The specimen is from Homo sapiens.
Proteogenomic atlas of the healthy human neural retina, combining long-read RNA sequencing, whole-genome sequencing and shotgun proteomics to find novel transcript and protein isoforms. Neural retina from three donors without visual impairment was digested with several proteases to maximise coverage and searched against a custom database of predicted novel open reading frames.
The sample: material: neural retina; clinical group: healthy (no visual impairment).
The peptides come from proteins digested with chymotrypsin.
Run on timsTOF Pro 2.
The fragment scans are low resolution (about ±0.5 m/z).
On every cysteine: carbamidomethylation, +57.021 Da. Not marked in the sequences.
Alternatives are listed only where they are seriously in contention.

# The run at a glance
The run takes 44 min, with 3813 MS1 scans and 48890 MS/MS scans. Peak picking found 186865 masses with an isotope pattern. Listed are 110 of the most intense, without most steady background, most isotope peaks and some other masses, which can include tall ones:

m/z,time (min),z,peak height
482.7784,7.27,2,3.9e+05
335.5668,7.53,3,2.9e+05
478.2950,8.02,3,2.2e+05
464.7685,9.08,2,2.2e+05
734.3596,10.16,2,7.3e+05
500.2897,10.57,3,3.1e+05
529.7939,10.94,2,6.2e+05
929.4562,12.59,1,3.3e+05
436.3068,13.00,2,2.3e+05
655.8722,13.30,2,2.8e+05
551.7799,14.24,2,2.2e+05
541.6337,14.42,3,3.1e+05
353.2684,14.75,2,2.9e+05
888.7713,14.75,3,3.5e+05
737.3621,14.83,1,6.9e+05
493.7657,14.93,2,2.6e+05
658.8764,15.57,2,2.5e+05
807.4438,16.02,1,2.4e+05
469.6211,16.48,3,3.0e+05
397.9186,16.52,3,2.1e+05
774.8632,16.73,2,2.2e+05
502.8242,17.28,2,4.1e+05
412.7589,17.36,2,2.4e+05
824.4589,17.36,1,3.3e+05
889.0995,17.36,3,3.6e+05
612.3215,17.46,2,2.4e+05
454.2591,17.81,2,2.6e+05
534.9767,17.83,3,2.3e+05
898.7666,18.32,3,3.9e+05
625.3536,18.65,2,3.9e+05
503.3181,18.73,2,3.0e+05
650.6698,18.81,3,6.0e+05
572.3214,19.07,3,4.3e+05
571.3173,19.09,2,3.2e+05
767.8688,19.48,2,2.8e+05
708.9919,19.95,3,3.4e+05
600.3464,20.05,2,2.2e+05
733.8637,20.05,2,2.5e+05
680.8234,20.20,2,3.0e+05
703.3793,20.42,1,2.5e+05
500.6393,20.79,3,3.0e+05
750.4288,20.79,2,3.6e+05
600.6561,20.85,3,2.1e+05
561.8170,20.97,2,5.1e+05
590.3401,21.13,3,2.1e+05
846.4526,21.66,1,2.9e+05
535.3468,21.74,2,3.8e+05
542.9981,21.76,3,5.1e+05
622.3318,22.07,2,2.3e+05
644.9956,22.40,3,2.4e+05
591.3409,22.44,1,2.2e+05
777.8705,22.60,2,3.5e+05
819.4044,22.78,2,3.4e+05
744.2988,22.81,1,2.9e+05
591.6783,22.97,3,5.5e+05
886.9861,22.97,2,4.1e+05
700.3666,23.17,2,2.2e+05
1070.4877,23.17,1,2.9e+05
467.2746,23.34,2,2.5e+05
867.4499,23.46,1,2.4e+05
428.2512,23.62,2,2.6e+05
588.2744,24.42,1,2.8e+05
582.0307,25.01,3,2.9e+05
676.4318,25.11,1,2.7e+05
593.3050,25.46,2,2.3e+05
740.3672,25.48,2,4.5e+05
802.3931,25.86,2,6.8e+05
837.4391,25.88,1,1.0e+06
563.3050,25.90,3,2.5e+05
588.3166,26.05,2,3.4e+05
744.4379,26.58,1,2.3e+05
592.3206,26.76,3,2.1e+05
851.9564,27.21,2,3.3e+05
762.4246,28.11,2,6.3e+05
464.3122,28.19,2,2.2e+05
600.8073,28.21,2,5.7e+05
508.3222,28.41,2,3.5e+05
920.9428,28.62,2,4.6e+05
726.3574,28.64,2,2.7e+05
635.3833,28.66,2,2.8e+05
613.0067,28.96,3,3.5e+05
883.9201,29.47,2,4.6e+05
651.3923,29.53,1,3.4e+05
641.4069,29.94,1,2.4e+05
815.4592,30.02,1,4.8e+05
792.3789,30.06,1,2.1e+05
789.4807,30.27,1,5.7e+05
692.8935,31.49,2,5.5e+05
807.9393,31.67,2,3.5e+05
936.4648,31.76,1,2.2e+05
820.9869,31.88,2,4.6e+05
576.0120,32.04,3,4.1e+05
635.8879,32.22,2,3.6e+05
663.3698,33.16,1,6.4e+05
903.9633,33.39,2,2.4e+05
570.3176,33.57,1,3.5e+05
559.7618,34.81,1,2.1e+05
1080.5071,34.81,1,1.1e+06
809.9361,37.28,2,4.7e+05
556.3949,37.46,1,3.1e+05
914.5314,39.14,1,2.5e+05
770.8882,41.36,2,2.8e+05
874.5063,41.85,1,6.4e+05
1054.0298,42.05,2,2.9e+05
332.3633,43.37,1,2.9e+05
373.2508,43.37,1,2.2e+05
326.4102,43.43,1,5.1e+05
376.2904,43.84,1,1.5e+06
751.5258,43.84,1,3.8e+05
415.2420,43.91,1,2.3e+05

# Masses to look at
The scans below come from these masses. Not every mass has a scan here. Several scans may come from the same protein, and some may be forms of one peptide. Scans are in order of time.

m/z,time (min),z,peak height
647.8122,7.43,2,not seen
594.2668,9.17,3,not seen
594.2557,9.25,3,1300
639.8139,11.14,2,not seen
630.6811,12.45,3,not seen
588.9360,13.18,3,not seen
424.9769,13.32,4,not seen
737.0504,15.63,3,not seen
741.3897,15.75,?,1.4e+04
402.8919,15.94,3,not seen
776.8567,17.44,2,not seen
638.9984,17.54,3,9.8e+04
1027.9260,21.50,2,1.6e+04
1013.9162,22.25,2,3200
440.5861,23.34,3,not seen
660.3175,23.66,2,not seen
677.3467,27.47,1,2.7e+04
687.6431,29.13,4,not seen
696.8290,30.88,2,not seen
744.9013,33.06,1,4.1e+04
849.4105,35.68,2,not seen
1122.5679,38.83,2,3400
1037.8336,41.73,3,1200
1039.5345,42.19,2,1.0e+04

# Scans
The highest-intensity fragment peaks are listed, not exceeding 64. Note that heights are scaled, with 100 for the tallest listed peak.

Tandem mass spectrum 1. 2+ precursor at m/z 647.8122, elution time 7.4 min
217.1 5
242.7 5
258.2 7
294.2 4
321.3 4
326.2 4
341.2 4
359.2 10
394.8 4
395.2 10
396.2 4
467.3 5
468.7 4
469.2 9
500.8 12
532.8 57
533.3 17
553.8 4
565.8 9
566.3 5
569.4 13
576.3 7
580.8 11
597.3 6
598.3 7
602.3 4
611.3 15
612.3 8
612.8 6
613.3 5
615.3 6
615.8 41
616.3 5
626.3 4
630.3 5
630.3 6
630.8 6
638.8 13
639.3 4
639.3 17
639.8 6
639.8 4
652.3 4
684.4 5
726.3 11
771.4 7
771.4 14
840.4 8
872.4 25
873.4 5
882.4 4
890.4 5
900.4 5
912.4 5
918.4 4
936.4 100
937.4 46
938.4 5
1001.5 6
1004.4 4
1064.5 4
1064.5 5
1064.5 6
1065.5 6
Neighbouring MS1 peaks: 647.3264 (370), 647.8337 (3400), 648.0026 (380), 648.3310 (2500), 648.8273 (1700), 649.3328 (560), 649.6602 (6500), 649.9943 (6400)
Rank 1: TEKPIDSETKM(+15.99)
Confidence in the match: confident, 99%
Alternatives: none
From: Excitatory amino acid transporter 1 (SLC1A3, P43003)
Peaks accounted for: 294.2: y2, 341.2: b3-H2O, 359.2: b3, 395.2: y3, 468.7: y8++, 532.8: y9++, 569.4: b5, 597.3: y10++, 611.3: y5, 638.8: prec-H2O++, 684.4: b6, 726.3: y6, 771.4: b7, 872.4: a8, 882.4: b8-H2O, 900.4: b8, 918.4: y8-H2O, 936.4: y8, 937.4: y8 isotope, 1001.5: b9, 1064.5: y9

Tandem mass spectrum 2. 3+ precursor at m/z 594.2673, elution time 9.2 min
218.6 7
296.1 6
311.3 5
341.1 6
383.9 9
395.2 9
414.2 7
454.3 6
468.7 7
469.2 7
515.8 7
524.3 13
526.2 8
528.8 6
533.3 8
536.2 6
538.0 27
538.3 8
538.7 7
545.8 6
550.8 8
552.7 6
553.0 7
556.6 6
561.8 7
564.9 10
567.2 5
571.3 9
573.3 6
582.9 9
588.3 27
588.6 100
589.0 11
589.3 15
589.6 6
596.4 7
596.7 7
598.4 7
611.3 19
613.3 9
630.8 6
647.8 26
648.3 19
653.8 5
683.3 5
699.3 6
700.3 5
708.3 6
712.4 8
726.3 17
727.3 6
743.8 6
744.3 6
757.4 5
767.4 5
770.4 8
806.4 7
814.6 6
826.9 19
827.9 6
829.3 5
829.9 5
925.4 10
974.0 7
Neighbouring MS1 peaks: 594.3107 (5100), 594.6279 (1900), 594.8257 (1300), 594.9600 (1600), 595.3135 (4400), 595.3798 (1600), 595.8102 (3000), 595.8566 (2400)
Compared with scan 1, the neutral mass is about 486.17 Da heavier. Shared peaks include that scan's y3, y5, y6 and y8++.
Rank 1: QDNETEKPIDSETKM(+15.99)
Confidence in the match: confident, 99%
Alternatives: none
From: Excitatory amino acid transporter 1 (SLC1A3, P43003)
Peaks accounted for: 341.1: b3-NH3, 395.2: y3, 468.7: y8++, 524.3: y4, 571.3: b5-NH3, 588.3: b5, 588.6: prec-H2O+++, 611.3: y5, 647.8: y11++, 699.3: b6-H2O, 708.3: y6-H2O, 712.4: y12++, 726.3: y6, 727.3: y6 isotope, 744.3: b13++, 826.9: y14++, 925.4: b8-NH3

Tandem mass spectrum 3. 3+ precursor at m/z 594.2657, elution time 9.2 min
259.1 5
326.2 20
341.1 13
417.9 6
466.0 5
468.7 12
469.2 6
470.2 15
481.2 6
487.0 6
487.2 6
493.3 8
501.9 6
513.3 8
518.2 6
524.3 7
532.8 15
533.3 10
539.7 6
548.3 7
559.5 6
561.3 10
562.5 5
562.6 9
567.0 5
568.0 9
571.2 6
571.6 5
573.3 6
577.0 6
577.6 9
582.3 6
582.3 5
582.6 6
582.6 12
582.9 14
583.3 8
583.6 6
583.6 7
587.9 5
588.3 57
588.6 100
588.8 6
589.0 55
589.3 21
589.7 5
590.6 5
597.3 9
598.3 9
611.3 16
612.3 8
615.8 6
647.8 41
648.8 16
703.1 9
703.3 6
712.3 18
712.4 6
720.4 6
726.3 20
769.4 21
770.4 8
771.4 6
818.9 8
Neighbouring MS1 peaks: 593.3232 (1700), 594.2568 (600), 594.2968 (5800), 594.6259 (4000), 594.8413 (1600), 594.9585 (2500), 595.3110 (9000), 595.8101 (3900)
The same precursor as scan 2 and at about the same time. The peaks in common include that scan's b5, y4, y5, y6, y8++, y11++ and y12++.
Rank 1: QDNETEKPIDSETKM(+15.99)
Confidence in the match: confident, 99%
Alternatives: none
From: Excitatory amino acid transporter 1 (SLC1A3, P43003)
Peaks accounted for: 341.1: b3-NH3, 468.7: y8++, 470.2: b4-NH3, 487.2: b4, 524.3: y4, 532.8: y9++, 588.3: b5, 588.6: prec-H2O+++, 597.3: y10++, 611.3: y5, 612.3: y5 isotope, 647.8: y11++, 712.3: y12++, 726.3: y6, 769.4: y13++

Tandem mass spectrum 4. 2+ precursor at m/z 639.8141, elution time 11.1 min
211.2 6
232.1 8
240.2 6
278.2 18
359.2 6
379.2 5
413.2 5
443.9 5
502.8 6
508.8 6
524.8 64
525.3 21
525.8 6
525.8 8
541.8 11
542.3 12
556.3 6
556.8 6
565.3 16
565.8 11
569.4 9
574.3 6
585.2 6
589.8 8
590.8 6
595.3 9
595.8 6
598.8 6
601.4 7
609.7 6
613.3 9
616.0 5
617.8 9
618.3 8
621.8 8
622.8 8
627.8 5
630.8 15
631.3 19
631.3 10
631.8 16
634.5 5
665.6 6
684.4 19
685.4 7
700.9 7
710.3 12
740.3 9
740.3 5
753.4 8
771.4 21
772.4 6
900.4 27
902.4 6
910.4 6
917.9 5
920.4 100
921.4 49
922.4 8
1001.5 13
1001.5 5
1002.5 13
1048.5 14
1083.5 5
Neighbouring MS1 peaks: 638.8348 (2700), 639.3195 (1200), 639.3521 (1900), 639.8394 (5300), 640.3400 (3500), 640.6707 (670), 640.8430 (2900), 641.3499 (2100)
Compared with scan 1, this peptide measures about 16.00 Da lighter. Shared peaks include scan 1's b3, b5, b6, b7, b8 and b9. Shifted by that mass: that scan's y2 to 278.2, y3 to 379.2, y5 to 595.3, y6 to 710.3, y8 to 920.4.
Rank 1: TEKPIDSETKM
Confidence in the match: confident, 99%
Alternatives: none
From: Excitatory amino acid transporter 1 (SLC1A3, P43003)
Peaks accounted for: 278.2: y2, 359.2: b3, 379.2: y3, 524.8: y9++, 565.3: b10++, 569.4: b5, 595.3: y5, 630.8: prec-H2O++, 684.4: b6, 685.4: b6 isotope, 710.3: y6, 753.4: b7-H2O, 771.4: b7, 772.4: b7 isotope, 900.4: b8, 902.4: y8-H2O, 920.4: y8, 921.4: y8 isotope, 1001.5: b9, 1048.5: y9

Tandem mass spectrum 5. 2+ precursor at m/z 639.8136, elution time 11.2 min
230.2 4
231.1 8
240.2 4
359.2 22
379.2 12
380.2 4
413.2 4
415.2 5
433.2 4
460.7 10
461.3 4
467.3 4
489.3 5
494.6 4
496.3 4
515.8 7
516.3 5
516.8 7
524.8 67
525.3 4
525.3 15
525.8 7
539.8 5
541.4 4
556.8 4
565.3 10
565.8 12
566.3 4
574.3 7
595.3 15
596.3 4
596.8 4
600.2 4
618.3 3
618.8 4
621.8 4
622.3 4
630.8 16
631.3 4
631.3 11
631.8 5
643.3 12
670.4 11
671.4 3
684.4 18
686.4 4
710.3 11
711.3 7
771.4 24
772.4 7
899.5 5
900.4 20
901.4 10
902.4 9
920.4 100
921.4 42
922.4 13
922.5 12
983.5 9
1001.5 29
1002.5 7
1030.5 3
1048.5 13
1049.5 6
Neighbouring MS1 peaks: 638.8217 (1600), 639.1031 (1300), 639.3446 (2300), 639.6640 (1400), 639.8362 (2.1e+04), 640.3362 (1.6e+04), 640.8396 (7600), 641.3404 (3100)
Same precursor as scan 4 and at about the same time. The peaks in common include that scan's b9, b10++, y3, y5, y6, y8, y9 and y9++.
Rank 1: TEKPIDSETKM
Confidence in the match: confident, 99%
Alternatives: none
From: Excitatory amino acid transporter 1 (SLC1A3, P43003)
Peaks accounted for: 231.1: b2, 359.2: b3, 379.2: y3, 380.2: y3 isotope, 460.7: y8++, 524.8: y9++, 541.4: a5, 565.3: b10++, 595.3: y5, 596.3: y5 isotope, 630.8: prec-H2O++, 684.4: b6, 710.3: y6, 771.4: b7, 772.4: b7 isotope, 900.4: b8, 901.4: b8 isotope, 920.4: y8, 921.4: y8 isotope, 983.5: b9-H2O, 1001.5: b9, 1002.5: b9 isotope, 1030.5: y9-H2O, 1048.5: y9, 1049.5: y9 isotope

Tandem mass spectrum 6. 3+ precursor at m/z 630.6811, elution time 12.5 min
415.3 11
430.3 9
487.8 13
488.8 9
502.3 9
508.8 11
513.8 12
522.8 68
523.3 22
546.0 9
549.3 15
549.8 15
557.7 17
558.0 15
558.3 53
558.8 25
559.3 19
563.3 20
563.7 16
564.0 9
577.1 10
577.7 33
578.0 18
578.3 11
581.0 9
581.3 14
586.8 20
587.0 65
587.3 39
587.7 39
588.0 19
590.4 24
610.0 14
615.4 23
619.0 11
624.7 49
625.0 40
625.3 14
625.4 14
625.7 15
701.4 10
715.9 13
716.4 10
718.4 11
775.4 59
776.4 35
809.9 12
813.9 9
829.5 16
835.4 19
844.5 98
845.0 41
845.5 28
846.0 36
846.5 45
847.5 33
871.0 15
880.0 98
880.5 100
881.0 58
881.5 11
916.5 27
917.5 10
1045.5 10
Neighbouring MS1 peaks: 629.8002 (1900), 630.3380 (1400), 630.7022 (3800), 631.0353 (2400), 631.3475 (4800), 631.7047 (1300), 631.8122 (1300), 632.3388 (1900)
Rank 1: KKTQETLSQAGQKTSAAL
Confidence in the match: confident, 99%
Alternatives: none
From: Tumor protein D54 (TPD52L2, O43399)
Peaks accounted for: 487.8: y10++, 522.8: b9++, 558.3: b10++, 578.0: b11-H2O++, 587.0: b11++, 590.4: y6, 615.4: b5, 624.7: prec-H2O+++, 701.4: y7-NH3, 716.4: b6, 718.4: y7, 775.4: y8, 776.4: y8 isotope, 829.5: b7, 844.5: b16++, 846.5: y9, 880.5: b17++, 916.5: b8, 917.5: b8 isotope

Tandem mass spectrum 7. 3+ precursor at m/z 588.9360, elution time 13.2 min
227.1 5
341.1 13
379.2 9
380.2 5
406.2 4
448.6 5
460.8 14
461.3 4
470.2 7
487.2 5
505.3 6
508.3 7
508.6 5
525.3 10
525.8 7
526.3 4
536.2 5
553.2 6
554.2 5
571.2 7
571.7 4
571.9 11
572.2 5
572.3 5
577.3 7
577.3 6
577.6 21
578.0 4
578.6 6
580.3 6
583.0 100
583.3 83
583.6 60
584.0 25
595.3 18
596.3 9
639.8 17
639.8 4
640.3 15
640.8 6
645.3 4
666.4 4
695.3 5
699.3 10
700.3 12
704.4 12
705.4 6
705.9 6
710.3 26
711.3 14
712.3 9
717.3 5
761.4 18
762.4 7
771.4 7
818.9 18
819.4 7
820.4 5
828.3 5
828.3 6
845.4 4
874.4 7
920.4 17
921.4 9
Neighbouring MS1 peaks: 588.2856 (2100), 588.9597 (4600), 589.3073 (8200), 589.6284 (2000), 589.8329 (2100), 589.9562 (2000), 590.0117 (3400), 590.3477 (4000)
Compared with scan 3, this peptide measures about 15.99 Da lighter. Shared peaks include scan 3's b4. Shifted by that mass, divided by the ion's charge: scan 3's y4 to 508.3, y5 to 595.3, y6 to 710.3, y8++ to 460.8, y11++ to 639.8.
Rank 1: QDNETEKPIDSETKM
Confidence in the match: confident, 99%
Alternatives: none
From: Excitatory amino acid transporter 1 (SLC1A3, P43003)
Peaks accounted for: 227.1: b2-NH3, 341.1: b3-NH3, 379.2: y3, 460.8: y8++, 487.2: b4, 508.3: y4, 571.2: b5-NH3, 583.0: prec-H2O+++, 595.3: y5, 596.3: y5 isotope, 639.8: y11++, 699.3: b6-H2O, 700.3: b6-NH3, 704.4: y12++, 710.3: y6, 711.3: y6 isotope, 717.3: b6, 761.4: y13++, 818.9: y14++, 845.4: b7, 920.4: y8, 921.4: y8 isotope

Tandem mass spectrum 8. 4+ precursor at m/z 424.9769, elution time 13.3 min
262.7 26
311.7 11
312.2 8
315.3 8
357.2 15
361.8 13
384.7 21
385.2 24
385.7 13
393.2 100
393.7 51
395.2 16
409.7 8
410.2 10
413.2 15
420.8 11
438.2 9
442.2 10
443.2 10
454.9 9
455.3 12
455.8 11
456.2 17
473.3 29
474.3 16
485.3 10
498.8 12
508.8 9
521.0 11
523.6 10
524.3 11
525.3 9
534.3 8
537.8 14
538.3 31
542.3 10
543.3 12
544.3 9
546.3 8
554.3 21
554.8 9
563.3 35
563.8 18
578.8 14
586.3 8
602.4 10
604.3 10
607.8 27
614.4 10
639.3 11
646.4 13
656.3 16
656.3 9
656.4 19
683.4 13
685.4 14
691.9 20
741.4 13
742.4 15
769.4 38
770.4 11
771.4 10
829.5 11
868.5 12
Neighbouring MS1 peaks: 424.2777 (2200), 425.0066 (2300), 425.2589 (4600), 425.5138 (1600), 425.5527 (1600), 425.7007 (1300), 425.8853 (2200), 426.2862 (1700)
Rank 1: no confident match

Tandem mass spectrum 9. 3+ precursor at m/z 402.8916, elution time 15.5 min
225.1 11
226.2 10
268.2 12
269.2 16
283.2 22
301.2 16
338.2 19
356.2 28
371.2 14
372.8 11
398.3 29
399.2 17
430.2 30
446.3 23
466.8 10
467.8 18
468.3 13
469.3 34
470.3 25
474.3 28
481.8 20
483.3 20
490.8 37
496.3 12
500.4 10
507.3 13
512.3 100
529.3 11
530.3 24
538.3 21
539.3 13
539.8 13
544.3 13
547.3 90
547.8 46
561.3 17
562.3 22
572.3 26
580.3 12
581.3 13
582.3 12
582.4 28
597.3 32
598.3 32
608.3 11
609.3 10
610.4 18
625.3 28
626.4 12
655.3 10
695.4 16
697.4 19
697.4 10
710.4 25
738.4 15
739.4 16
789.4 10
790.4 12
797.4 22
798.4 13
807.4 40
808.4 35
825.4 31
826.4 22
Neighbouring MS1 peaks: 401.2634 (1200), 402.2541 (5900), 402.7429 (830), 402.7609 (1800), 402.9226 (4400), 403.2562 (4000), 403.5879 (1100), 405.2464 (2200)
Rank 1: IQRNPEISHL
Confidence in the match: probable, 85%
Alternatives: QRNPEISHLL [unlikely, 15%]
Different peptides fit this precursor.
From: Ubiquilin-2 (UBQLN2, Q9UHD9)
Peaks accounted for, assuming the first: 225.1: b2-NH3, 269.2: y2, 338.2: y3-H2O, 356.2: y3, 398.3: b3, 469.3: y4, 483.3: y8++, 512.3: b4, 538.3: b9++ or y9-H2O++, 547.3: y9++, 598.3: y5, 695.4: y6, 738.4: b6

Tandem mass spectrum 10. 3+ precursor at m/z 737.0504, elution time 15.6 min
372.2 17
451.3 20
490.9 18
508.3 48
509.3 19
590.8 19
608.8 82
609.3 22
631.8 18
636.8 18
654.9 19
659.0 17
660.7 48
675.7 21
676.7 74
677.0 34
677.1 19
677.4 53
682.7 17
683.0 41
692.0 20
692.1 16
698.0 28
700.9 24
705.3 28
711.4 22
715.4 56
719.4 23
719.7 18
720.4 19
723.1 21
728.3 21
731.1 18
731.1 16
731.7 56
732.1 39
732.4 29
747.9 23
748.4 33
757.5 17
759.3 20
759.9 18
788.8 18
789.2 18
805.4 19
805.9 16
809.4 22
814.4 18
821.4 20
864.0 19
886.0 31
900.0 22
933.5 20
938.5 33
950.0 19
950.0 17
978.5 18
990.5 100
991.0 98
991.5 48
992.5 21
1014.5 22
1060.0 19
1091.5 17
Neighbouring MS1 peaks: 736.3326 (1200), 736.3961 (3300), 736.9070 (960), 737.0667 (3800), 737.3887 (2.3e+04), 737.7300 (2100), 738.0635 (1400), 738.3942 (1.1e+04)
Rank 1: TQNQKDVLSEKEKKLEEY
Confidence in the match: confident, 99%
Alternatives: none
From: Regulation of nuclear pre-mRNA domain-containing protein 1B (RPRD1B, Q9NQG5)
Peaks accounted for: 660.7: y16+++, 676.7: b17+++, 700.9: b12++, 715.4: b6, 747.9: y12++, 805.4: y13++, 809.4: y6, 814.4: b7, 886.0: b15++, 933.5: y15++, 938.5: y7, 950.0: b16++, 990.5: y16++, 1014.5: b9 or b17++

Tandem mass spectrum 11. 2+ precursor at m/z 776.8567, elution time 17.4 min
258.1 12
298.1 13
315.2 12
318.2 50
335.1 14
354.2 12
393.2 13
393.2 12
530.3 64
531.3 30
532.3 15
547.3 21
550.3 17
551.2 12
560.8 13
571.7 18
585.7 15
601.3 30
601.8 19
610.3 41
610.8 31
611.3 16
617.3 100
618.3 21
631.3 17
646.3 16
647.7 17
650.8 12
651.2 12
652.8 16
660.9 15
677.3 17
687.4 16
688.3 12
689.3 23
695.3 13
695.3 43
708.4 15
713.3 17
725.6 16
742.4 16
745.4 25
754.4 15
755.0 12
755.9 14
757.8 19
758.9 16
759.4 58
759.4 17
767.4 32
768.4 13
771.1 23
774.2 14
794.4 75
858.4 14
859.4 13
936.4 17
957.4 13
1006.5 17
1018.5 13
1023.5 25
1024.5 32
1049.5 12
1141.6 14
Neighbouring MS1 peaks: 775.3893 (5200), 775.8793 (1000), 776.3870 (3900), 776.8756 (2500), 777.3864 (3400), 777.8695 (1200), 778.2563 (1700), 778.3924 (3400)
Rank 1: EADPPGQVAASPDPTT
Confidence in the match: probable, 90%
Alternatives: none
From: 5-hydroxymethyl-dUMP N-hydrolase (DNPH1, O43598)
Peaks accounted for: 298.1: b3-H2O, 318.2: y3, 530.3: y5, 531.3: y5 isotope, 617.3: y6, 618.3: y6 isotope, 677.3: b7-H2O, 688.3: y7, 695.3: b7, 759.4: y8, 767.4: prec-H2O++, 794.4: b8, 858.4: y9, 936.4: b10, 1006.5: b11-NH3, 1023.5: b11

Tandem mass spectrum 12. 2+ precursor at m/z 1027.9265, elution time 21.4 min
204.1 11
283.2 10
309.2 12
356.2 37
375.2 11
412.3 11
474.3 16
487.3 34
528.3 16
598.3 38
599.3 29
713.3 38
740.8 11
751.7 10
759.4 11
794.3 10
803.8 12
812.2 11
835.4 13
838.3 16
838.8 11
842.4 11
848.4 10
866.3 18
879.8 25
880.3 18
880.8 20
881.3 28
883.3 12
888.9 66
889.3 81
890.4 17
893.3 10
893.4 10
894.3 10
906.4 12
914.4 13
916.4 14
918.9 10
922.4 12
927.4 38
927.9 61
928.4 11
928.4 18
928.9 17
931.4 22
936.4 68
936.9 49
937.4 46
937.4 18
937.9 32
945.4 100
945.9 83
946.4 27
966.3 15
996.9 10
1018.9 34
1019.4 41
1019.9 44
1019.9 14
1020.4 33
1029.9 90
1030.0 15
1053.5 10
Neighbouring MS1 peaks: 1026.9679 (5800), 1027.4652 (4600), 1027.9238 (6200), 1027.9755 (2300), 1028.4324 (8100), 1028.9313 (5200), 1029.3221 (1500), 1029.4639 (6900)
Rank 1: GPRTDADSESDNSDNNTIF
Confidence in the match: probable, 90%
Alternatives: none
From: TATA-binding protein-associated factor 2N (TAF15, Q92804)
Peaks accounted for: 283.2: a3, 412.3: b4, 598.3: b6, 713.3: b7, 888.9: b17++, 906.4: y8-H2O, 945.4: b18++, 1018.9: prec-H2O++

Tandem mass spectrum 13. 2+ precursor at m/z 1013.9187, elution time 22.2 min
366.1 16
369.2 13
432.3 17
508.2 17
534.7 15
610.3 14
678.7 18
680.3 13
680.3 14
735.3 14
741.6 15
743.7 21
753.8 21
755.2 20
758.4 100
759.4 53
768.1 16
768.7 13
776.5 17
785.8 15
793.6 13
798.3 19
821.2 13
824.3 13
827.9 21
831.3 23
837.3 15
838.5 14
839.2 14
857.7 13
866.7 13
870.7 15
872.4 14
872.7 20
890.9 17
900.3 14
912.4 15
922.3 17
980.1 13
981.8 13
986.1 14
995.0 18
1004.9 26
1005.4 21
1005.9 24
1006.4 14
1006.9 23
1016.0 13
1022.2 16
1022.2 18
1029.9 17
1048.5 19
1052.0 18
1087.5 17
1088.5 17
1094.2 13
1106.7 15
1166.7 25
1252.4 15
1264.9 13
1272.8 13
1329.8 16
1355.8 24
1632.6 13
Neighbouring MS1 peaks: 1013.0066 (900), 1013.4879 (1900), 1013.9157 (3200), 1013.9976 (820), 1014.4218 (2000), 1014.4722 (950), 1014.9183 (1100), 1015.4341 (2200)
Rank 1: SFGSEDGSGDSENPGTARAW
Confidence in the match: probable, 90%
Alternatives: none
From: Glutamate decarboxylase 2 (GAD2, Q05329)
Peaks accounted for: 432.3: y3, 508.2: b5, 680.3: b7, 758.4: y7, 759.4: y7 isotope, 824.3: b9, 872.4: y8, 1004.9: prec-H2O++, 1088.5: y10, 1252.4: b13-NH3

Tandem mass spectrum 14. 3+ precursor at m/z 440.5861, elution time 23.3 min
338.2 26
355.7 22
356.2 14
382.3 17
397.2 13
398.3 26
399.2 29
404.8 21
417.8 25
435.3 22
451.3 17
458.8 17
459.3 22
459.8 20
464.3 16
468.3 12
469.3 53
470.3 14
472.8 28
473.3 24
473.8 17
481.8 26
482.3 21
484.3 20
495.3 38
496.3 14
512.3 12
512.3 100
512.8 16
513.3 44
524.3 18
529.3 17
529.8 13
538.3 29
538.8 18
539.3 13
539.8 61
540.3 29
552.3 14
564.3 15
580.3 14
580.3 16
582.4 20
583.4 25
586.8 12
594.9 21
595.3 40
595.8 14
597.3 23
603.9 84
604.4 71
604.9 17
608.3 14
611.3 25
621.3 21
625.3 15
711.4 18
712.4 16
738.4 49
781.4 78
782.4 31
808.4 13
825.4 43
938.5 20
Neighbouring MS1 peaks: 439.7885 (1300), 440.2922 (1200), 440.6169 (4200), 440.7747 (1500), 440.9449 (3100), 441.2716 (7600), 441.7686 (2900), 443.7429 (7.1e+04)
Against scan 9, this peptide measures about 113.08 Da heavier. Shared peaks include scan 9's b3, b4 and b6. Shifted by that mass: scan 9's y2 to 382.3 (y3 here), y3 to 469.3 (y4 here), y4 to 582.4 (y5 here), y5 to 711.4 (y6 here), y6 to 808.4 (y7 here).
Rank 1: IQRNPEISHLL
Confidence in the match: confident, 99%
Alternatives: none
From: Ubiquilin-2 (UBQLN2, Q9UHD9)
Peaks accounted for: 356.2: y6++, 382.3: y3, 398.3: b3, 404.8: y7++, 451.3: y4-H2O, 469.3: y4, 470.3: y4 isotope, 495.3: b4-NH3, 496.3: b4-NH3 isotope, 512.3: b4, 538.3: b9++, 539.8: y9++, 582.4: y5, 594.9: b10++ or y10-H2O++, 603.9: y10++, 711.4: y6, 738.4: b6, 808.4: y7, 938.5: b8

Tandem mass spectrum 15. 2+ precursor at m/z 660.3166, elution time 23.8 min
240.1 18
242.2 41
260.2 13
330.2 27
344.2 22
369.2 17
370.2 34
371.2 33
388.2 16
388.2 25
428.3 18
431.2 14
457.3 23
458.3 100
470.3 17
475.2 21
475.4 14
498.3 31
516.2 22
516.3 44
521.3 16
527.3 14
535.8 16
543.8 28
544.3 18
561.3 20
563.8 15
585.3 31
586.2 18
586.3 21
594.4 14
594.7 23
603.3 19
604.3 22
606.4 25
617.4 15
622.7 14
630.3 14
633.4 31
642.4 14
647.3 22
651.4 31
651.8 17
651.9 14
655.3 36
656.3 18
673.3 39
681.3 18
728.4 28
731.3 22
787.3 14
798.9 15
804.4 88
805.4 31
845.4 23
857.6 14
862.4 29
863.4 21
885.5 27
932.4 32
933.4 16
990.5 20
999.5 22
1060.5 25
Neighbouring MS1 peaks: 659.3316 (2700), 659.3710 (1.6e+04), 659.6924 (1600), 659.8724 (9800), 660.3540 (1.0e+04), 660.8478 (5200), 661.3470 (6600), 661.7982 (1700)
Rank 1: SELQSQMQQQL
Confidence in the match: confident, 99%
Alternatives: none
From: Ubiquilin-2 (UBQLN2, Q9UHD9)
Peaks accounted for: 242.2: y2-H2O, 260.2: y2, 330.2: b3, 370.2: y3-H2O, 388.2: y3, 458.3: b4, 498.3: y4-H2O, 516.3: y4, 527.3: b5-H2O, 630.3: y5-NH3, 647.3: y5, 651.4: prec-H2O++, 655.3: b6-H2O, 673.3: b6, 787.3: b7-NH3, 804.4: b7, 805.4: b7 isotope, 845.4: y7-NH3, 862.4: y7, 932.4: b8, 933.4: b8 isotope, 990.5: y8, 1060.5: b9

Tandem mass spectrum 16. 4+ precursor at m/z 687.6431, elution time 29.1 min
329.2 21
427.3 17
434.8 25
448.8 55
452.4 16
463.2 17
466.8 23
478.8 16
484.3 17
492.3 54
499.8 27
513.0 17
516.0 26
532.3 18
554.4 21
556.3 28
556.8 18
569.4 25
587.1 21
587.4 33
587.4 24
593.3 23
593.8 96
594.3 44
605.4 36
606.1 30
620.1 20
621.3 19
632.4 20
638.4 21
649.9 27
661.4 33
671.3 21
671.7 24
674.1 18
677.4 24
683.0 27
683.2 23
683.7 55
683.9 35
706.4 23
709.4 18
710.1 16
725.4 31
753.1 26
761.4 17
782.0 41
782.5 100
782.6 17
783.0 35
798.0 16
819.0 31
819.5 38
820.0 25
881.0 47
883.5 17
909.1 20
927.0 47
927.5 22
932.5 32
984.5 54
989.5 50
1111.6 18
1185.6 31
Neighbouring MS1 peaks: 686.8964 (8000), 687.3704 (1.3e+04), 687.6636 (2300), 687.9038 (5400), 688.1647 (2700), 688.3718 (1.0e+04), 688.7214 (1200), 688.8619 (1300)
Rank 1: KQIGIIKTNKKTGKPMINLYTDKD
Confidence in the match: unlikely, 35%
Alternatives: anything else [likely, 65%]
From: TATA-binding protein-associated factor 2N (TAF15, Q92804), if the peptide is right
Peaks accounted for: 427.3: b4, 434.8: y7++, 556.8: y9++, 605.4: y10++, 677.4: b12++, 683.2: prec-H2O++++, 706.4: b13++, 819.0: b15++

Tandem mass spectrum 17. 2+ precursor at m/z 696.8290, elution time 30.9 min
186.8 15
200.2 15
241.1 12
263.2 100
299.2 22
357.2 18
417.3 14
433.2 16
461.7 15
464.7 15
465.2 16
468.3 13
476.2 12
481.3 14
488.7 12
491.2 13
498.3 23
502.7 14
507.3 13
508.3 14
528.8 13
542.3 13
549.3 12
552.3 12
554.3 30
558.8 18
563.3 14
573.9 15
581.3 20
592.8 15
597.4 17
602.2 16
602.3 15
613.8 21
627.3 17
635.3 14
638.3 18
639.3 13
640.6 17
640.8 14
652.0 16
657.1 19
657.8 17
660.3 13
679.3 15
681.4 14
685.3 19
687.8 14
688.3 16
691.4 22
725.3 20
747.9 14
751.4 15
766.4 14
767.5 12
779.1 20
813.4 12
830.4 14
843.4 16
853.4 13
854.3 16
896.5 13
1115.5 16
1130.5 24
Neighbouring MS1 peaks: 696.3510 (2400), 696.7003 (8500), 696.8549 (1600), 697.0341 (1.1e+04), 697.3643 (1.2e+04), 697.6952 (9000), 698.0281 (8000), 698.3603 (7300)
Rank 1: LNAAQEQFGGNPF
Confidence in the match: confident, 99%
Alternatives: none
From: Ubiquilin-2 (UBQLN2, Q9UHD9)
Peaks accounted for: 200.2: a2, 263.2: y2, 299.2: b3, 481.3: b5-NH3, 491.2: y5, 498.3: b5, 627.3: b6, 638.3: y6, 687.8: prec-H2O++, 766.4: y7, 1130.5: b11

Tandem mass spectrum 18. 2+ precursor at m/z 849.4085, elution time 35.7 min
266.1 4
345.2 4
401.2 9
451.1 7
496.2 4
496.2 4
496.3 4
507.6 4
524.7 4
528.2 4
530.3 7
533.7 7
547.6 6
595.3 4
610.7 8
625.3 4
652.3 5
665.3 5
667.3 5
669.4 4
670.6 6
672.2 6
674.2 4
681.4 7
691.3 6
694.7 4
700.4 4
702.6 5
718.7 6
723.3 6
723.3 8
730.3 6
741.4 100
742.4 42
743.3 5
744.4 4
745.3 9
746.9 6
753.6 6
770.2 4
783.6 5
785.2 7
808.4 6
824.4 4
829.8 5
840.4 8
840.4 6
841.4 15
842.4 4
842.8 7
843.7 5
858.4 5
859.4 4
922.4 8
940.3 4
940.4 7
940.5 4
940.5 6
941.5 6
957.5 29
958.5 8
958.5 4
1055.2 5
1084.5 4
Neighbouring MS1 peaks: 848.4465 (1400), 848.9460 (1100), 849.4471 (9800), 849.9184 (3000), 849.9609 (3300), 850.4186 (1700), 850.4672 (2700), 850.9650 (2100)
Rank 1: NGNNITMLVPGGEGPEV
Confidence in the match: probable, 90%
Alternatives: none
From: U6 snRNA-associated Sm-like protein LSm5 (LSM5, Q9Y4Y9)
Peaks accounted for: 401.2: y4, 496.2: b5-NH3, 530.3: y5, 723.3: y8-H2O, 741.4: y8, 742.4: y8 isotope, 745.3: b7, 841.4: b8-NH3, 842.4: b8-NH3 isotope, 858.4: b8, 940.4: b9-NH3, 957.5: b9, 958.5: b9 isotope, 1084.5: y11

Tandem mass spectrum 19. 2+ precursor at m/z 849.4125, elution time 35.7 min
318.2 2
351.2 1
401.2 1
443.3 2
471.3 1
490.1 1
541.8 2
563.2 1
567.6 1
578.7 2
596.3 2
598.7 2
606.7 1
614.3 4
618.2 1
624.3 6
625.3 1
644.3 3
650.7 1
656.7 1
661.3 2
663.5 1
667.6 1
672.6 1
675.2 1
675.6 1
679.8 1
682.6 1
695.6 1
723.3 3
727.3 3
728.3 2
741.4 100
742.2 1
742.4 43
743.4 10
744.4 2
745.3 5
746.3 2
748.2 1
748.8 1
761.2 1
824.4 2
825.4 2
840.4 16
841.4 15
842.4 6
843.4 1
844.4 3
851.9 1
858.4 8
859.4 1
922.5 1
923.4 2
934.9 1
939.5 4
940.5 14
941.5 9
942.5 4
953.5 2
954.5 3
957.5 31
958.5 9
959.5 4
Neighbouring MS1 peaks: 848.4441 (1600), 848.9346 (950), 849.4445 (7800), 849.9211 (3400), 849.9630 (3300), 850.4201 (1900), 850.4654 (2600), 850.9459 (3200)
Same precursor as scan 18 and at about the same time. Shared peaks include that scan's b7, b8, b9 and y8.
Rank 1: NGNNITMLVPGGEGPEV
Confidence in the match: probable, 90%
Alternatives: none
From: U6 snRNA-associated Sm-like protein LSm5 (LSM5, Q9Y4Y9)
Peaks accounted for: 596.3: b6-H2O, 614.3: b6, 644.3: y7, 723.3: y8-H2O, 727.3: b7-H2O, 741.4: y8, 742.2: y8 isotope, 745.3: b7, 746.3: b7 isotope, 858.4: b8, 859.4: b8 isotope, 939.5: b9-H2O, 940.5: b9-NH3, 941.5: b9-NH3 isotope, 953.5: y10, 957.5: b9, 958.5: b9 isotope

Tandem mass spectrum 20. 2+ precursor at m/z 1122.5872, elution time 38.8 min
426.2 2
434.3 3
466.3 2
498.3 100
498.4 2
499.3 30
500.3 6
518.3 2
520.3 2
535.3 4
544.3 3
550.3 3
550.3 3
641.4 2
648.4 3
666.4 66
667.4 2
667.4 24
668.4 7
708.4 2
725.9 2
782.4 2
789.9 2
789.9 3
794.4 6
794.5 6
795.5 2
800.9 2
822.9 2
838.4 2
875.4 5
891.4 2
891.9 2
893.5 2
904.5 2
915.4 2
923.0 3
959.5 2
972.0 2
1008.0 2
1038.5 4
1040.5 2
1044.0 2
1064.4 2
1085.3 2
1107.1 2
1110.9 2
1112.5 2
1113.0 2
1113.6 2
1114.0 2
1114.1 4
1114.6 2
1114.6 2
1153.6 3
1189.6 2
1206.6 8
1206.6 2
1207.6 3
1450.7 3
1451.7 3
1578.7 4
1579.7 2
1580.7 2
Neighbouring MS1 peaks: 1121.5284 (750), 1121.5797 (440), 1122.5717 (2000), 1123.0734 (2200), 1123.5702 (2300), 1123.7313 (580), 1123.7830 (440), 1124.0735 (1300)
Rank 1: LPGGGPATGPSVTNPFQPAPPATL
Confidence in the match: probable, 90%
Alternatives: none
From: Epsin-1 (EPN1, Q9Y6I3)
Peaks accounted for: 498.3: y5, 550.3: b7, 648.4: y7-H2O, 666.4: y7, 667.4: y7 isotope, 708.4: b9, 794.4: y8, 875.4: b11-NH3, 1038.5: y10, 1113.6: prec-H2O++, 1206.6: b14, 1450.7: b16, 1451.7: b16 isotope, 1578.7: b17, 1579.7: b17 isotope

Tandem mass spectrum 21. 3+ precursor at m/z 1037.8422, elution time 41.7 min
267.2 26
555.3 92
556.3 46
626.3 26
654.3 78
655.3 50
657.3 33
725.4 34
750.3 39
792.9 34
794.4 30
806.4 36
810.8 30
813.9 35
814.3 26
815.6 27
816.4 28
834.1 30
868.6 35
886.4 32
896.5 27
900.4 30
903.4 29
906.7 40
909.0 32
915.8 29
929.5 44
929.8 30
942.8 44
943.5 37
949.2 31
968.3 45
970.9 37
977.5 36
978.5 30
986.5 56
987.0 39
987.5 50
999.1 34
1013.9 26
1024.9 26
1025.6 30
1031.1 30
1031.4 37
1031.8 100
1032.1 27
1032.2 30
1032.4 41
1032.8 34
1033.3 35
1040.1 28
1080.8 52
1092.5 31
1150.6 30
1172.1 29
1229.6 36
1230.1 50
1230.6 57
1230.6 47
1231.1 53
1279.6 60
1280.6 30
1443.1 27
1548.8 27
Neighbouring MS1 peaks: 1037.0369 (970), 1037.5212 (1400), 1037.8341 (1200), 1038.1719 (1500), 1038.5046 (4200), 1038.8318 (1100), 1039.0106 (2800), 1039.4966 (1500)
Rank 1: RNPIPFPETFDGDTDRLPEFIVQTGSY
Confidence in the match: probable, 90%
Alternatives: none
From: Retrotransposon Gag-like protein 8C (RTL8C, A6ZKI3)
Peaks accounted for: 555.3: y5, 556.3: y5 isotope, 654.3: y6, 725.4: b6, 794.4: b14++, 813.9: y14++, 896.5: y8-H2O, 929.8: b16++ or b24+++, 986.5: b17++, 1031.8: prec-H2O+++, 1080.8: y19++, 1230.1: b21++, 1279.6: b22++

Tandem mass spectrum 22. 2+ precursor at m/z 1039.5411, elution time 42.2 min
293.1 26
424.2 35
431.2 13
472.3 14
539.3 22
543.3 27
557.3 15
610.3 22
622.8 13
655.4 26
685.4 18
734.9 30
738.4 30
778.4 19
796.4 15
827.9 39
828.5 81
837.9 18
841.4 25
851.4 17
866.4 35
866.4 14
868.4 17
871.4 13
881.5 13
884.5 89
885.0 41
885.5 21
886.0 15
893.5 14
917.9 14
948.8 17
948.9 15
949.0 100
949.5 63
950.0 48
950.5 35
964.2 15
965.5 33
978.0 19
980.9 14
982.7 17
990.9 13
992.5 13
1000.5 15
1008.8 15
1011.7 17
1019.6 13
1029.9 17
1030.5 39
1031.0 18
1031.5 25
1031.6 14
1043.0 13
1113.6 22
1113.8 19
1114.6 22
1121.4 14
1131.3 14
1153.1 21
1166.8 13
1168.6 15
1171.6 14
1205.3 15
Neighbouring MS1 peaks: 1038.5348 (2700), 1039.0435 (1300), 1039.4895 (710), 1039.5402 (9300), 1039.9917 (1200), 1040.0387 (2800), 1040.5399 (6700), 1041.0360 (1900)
Rank 1: LLGSTAEEKAIVQQWLEY
Confidence in the match: confident, 99%
Alternatives: none
From: Eukaryotic translation elongation factor 1 epsilon-1 (EEF1E1, O43324)
Peaks accounted for: 293.1: y2-H2O, 424.2: y3, 472.3: b5, 543.3: b6, 610.3: y4, 734.9: b14++, 738.4: y5, 827.9: b15++, 866.4: y6, 884.5: b16++, 949.0: b17++, 965.5: y7, 1000.5: b10, 1030.5: prec-H2O++, 1113.6: b11

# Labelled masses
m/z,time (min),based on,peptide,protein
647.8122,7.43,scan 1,TEKPIDSETKM(+15.99),SLC1A3
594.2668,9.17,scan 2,QDNETEKPIDSETKM(+15.99),SLC1A3
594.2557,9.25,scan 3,QDNETEKPIDSETKM(+15.99),SLC1A3
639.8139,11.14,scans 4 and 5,TEKPIDSETKM,SLC1A3
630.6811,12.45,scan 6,KKTQETLSQAGQKTSAAL,TPD52L2
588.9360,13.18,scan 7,QDNETEKPIDSETKM,SLC1A3
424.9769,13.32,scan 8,unassigned,-
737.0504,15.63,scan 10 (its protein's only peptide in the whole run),TQNQKDVLSEKEKKLEEY,RPRD1B (rests on one peptide)
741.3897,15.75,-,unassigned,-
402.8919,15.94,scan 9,IQRNPEISHL,UBQLN2
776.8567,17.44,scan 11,EADPPGQVAASPDPTT,DNPH1
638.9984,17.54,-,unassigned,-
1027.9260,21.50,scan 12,GPRTDADSESDNSDNNTIF,TAF15
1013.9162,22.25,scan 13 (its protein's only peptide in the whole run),SFGSEDGSGDSENPGTARAW,GAD2 (rests on one peptide)
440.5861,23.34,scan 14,IQRNPEISHLL,UBQLN2
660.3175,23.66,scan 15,SELQSQMQQQL,UBQLN2
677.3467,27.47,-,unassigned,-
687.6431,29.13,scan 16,KQIGIIKTNKKTGKPMINLYTDKD (only a guess),"TAF15, if the peptide is right"
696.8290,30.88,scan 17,LNAAQEQFGGNPF,UBQLN2
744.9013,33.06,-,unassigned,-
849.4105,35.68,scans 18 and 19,NGNNITMLVPGGEGPEV,LSM5
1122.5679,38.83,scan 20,LPGGGPATGPSVTNPFQPAPPATL,EPN1
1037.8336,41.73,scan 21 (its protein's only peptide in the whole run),RNPIPFPETFDGDTDRLPEFIVQTGSY,RTL8C (rests on one peptide)
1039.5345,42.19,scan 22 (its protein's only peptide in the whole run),LLGSTAEEKAIVQQWLEY,EEF1E1 (rests on one peptide)

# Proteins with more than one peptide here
- Scans 1, 2, 3, 4, 5 and 7: 2 peptides of Excitatory amino acid transporter 1 (SLC1A3, P43003). These scans cover residues 528-542 of its 542 residues.
- Scans 9, 14, 15 and 17: 4 peptides of Ubiquilin-2 (UBQLN2, Q9UHD9). These scans cover residues 165-175, 215-225 and 280-292 of its 624 residues.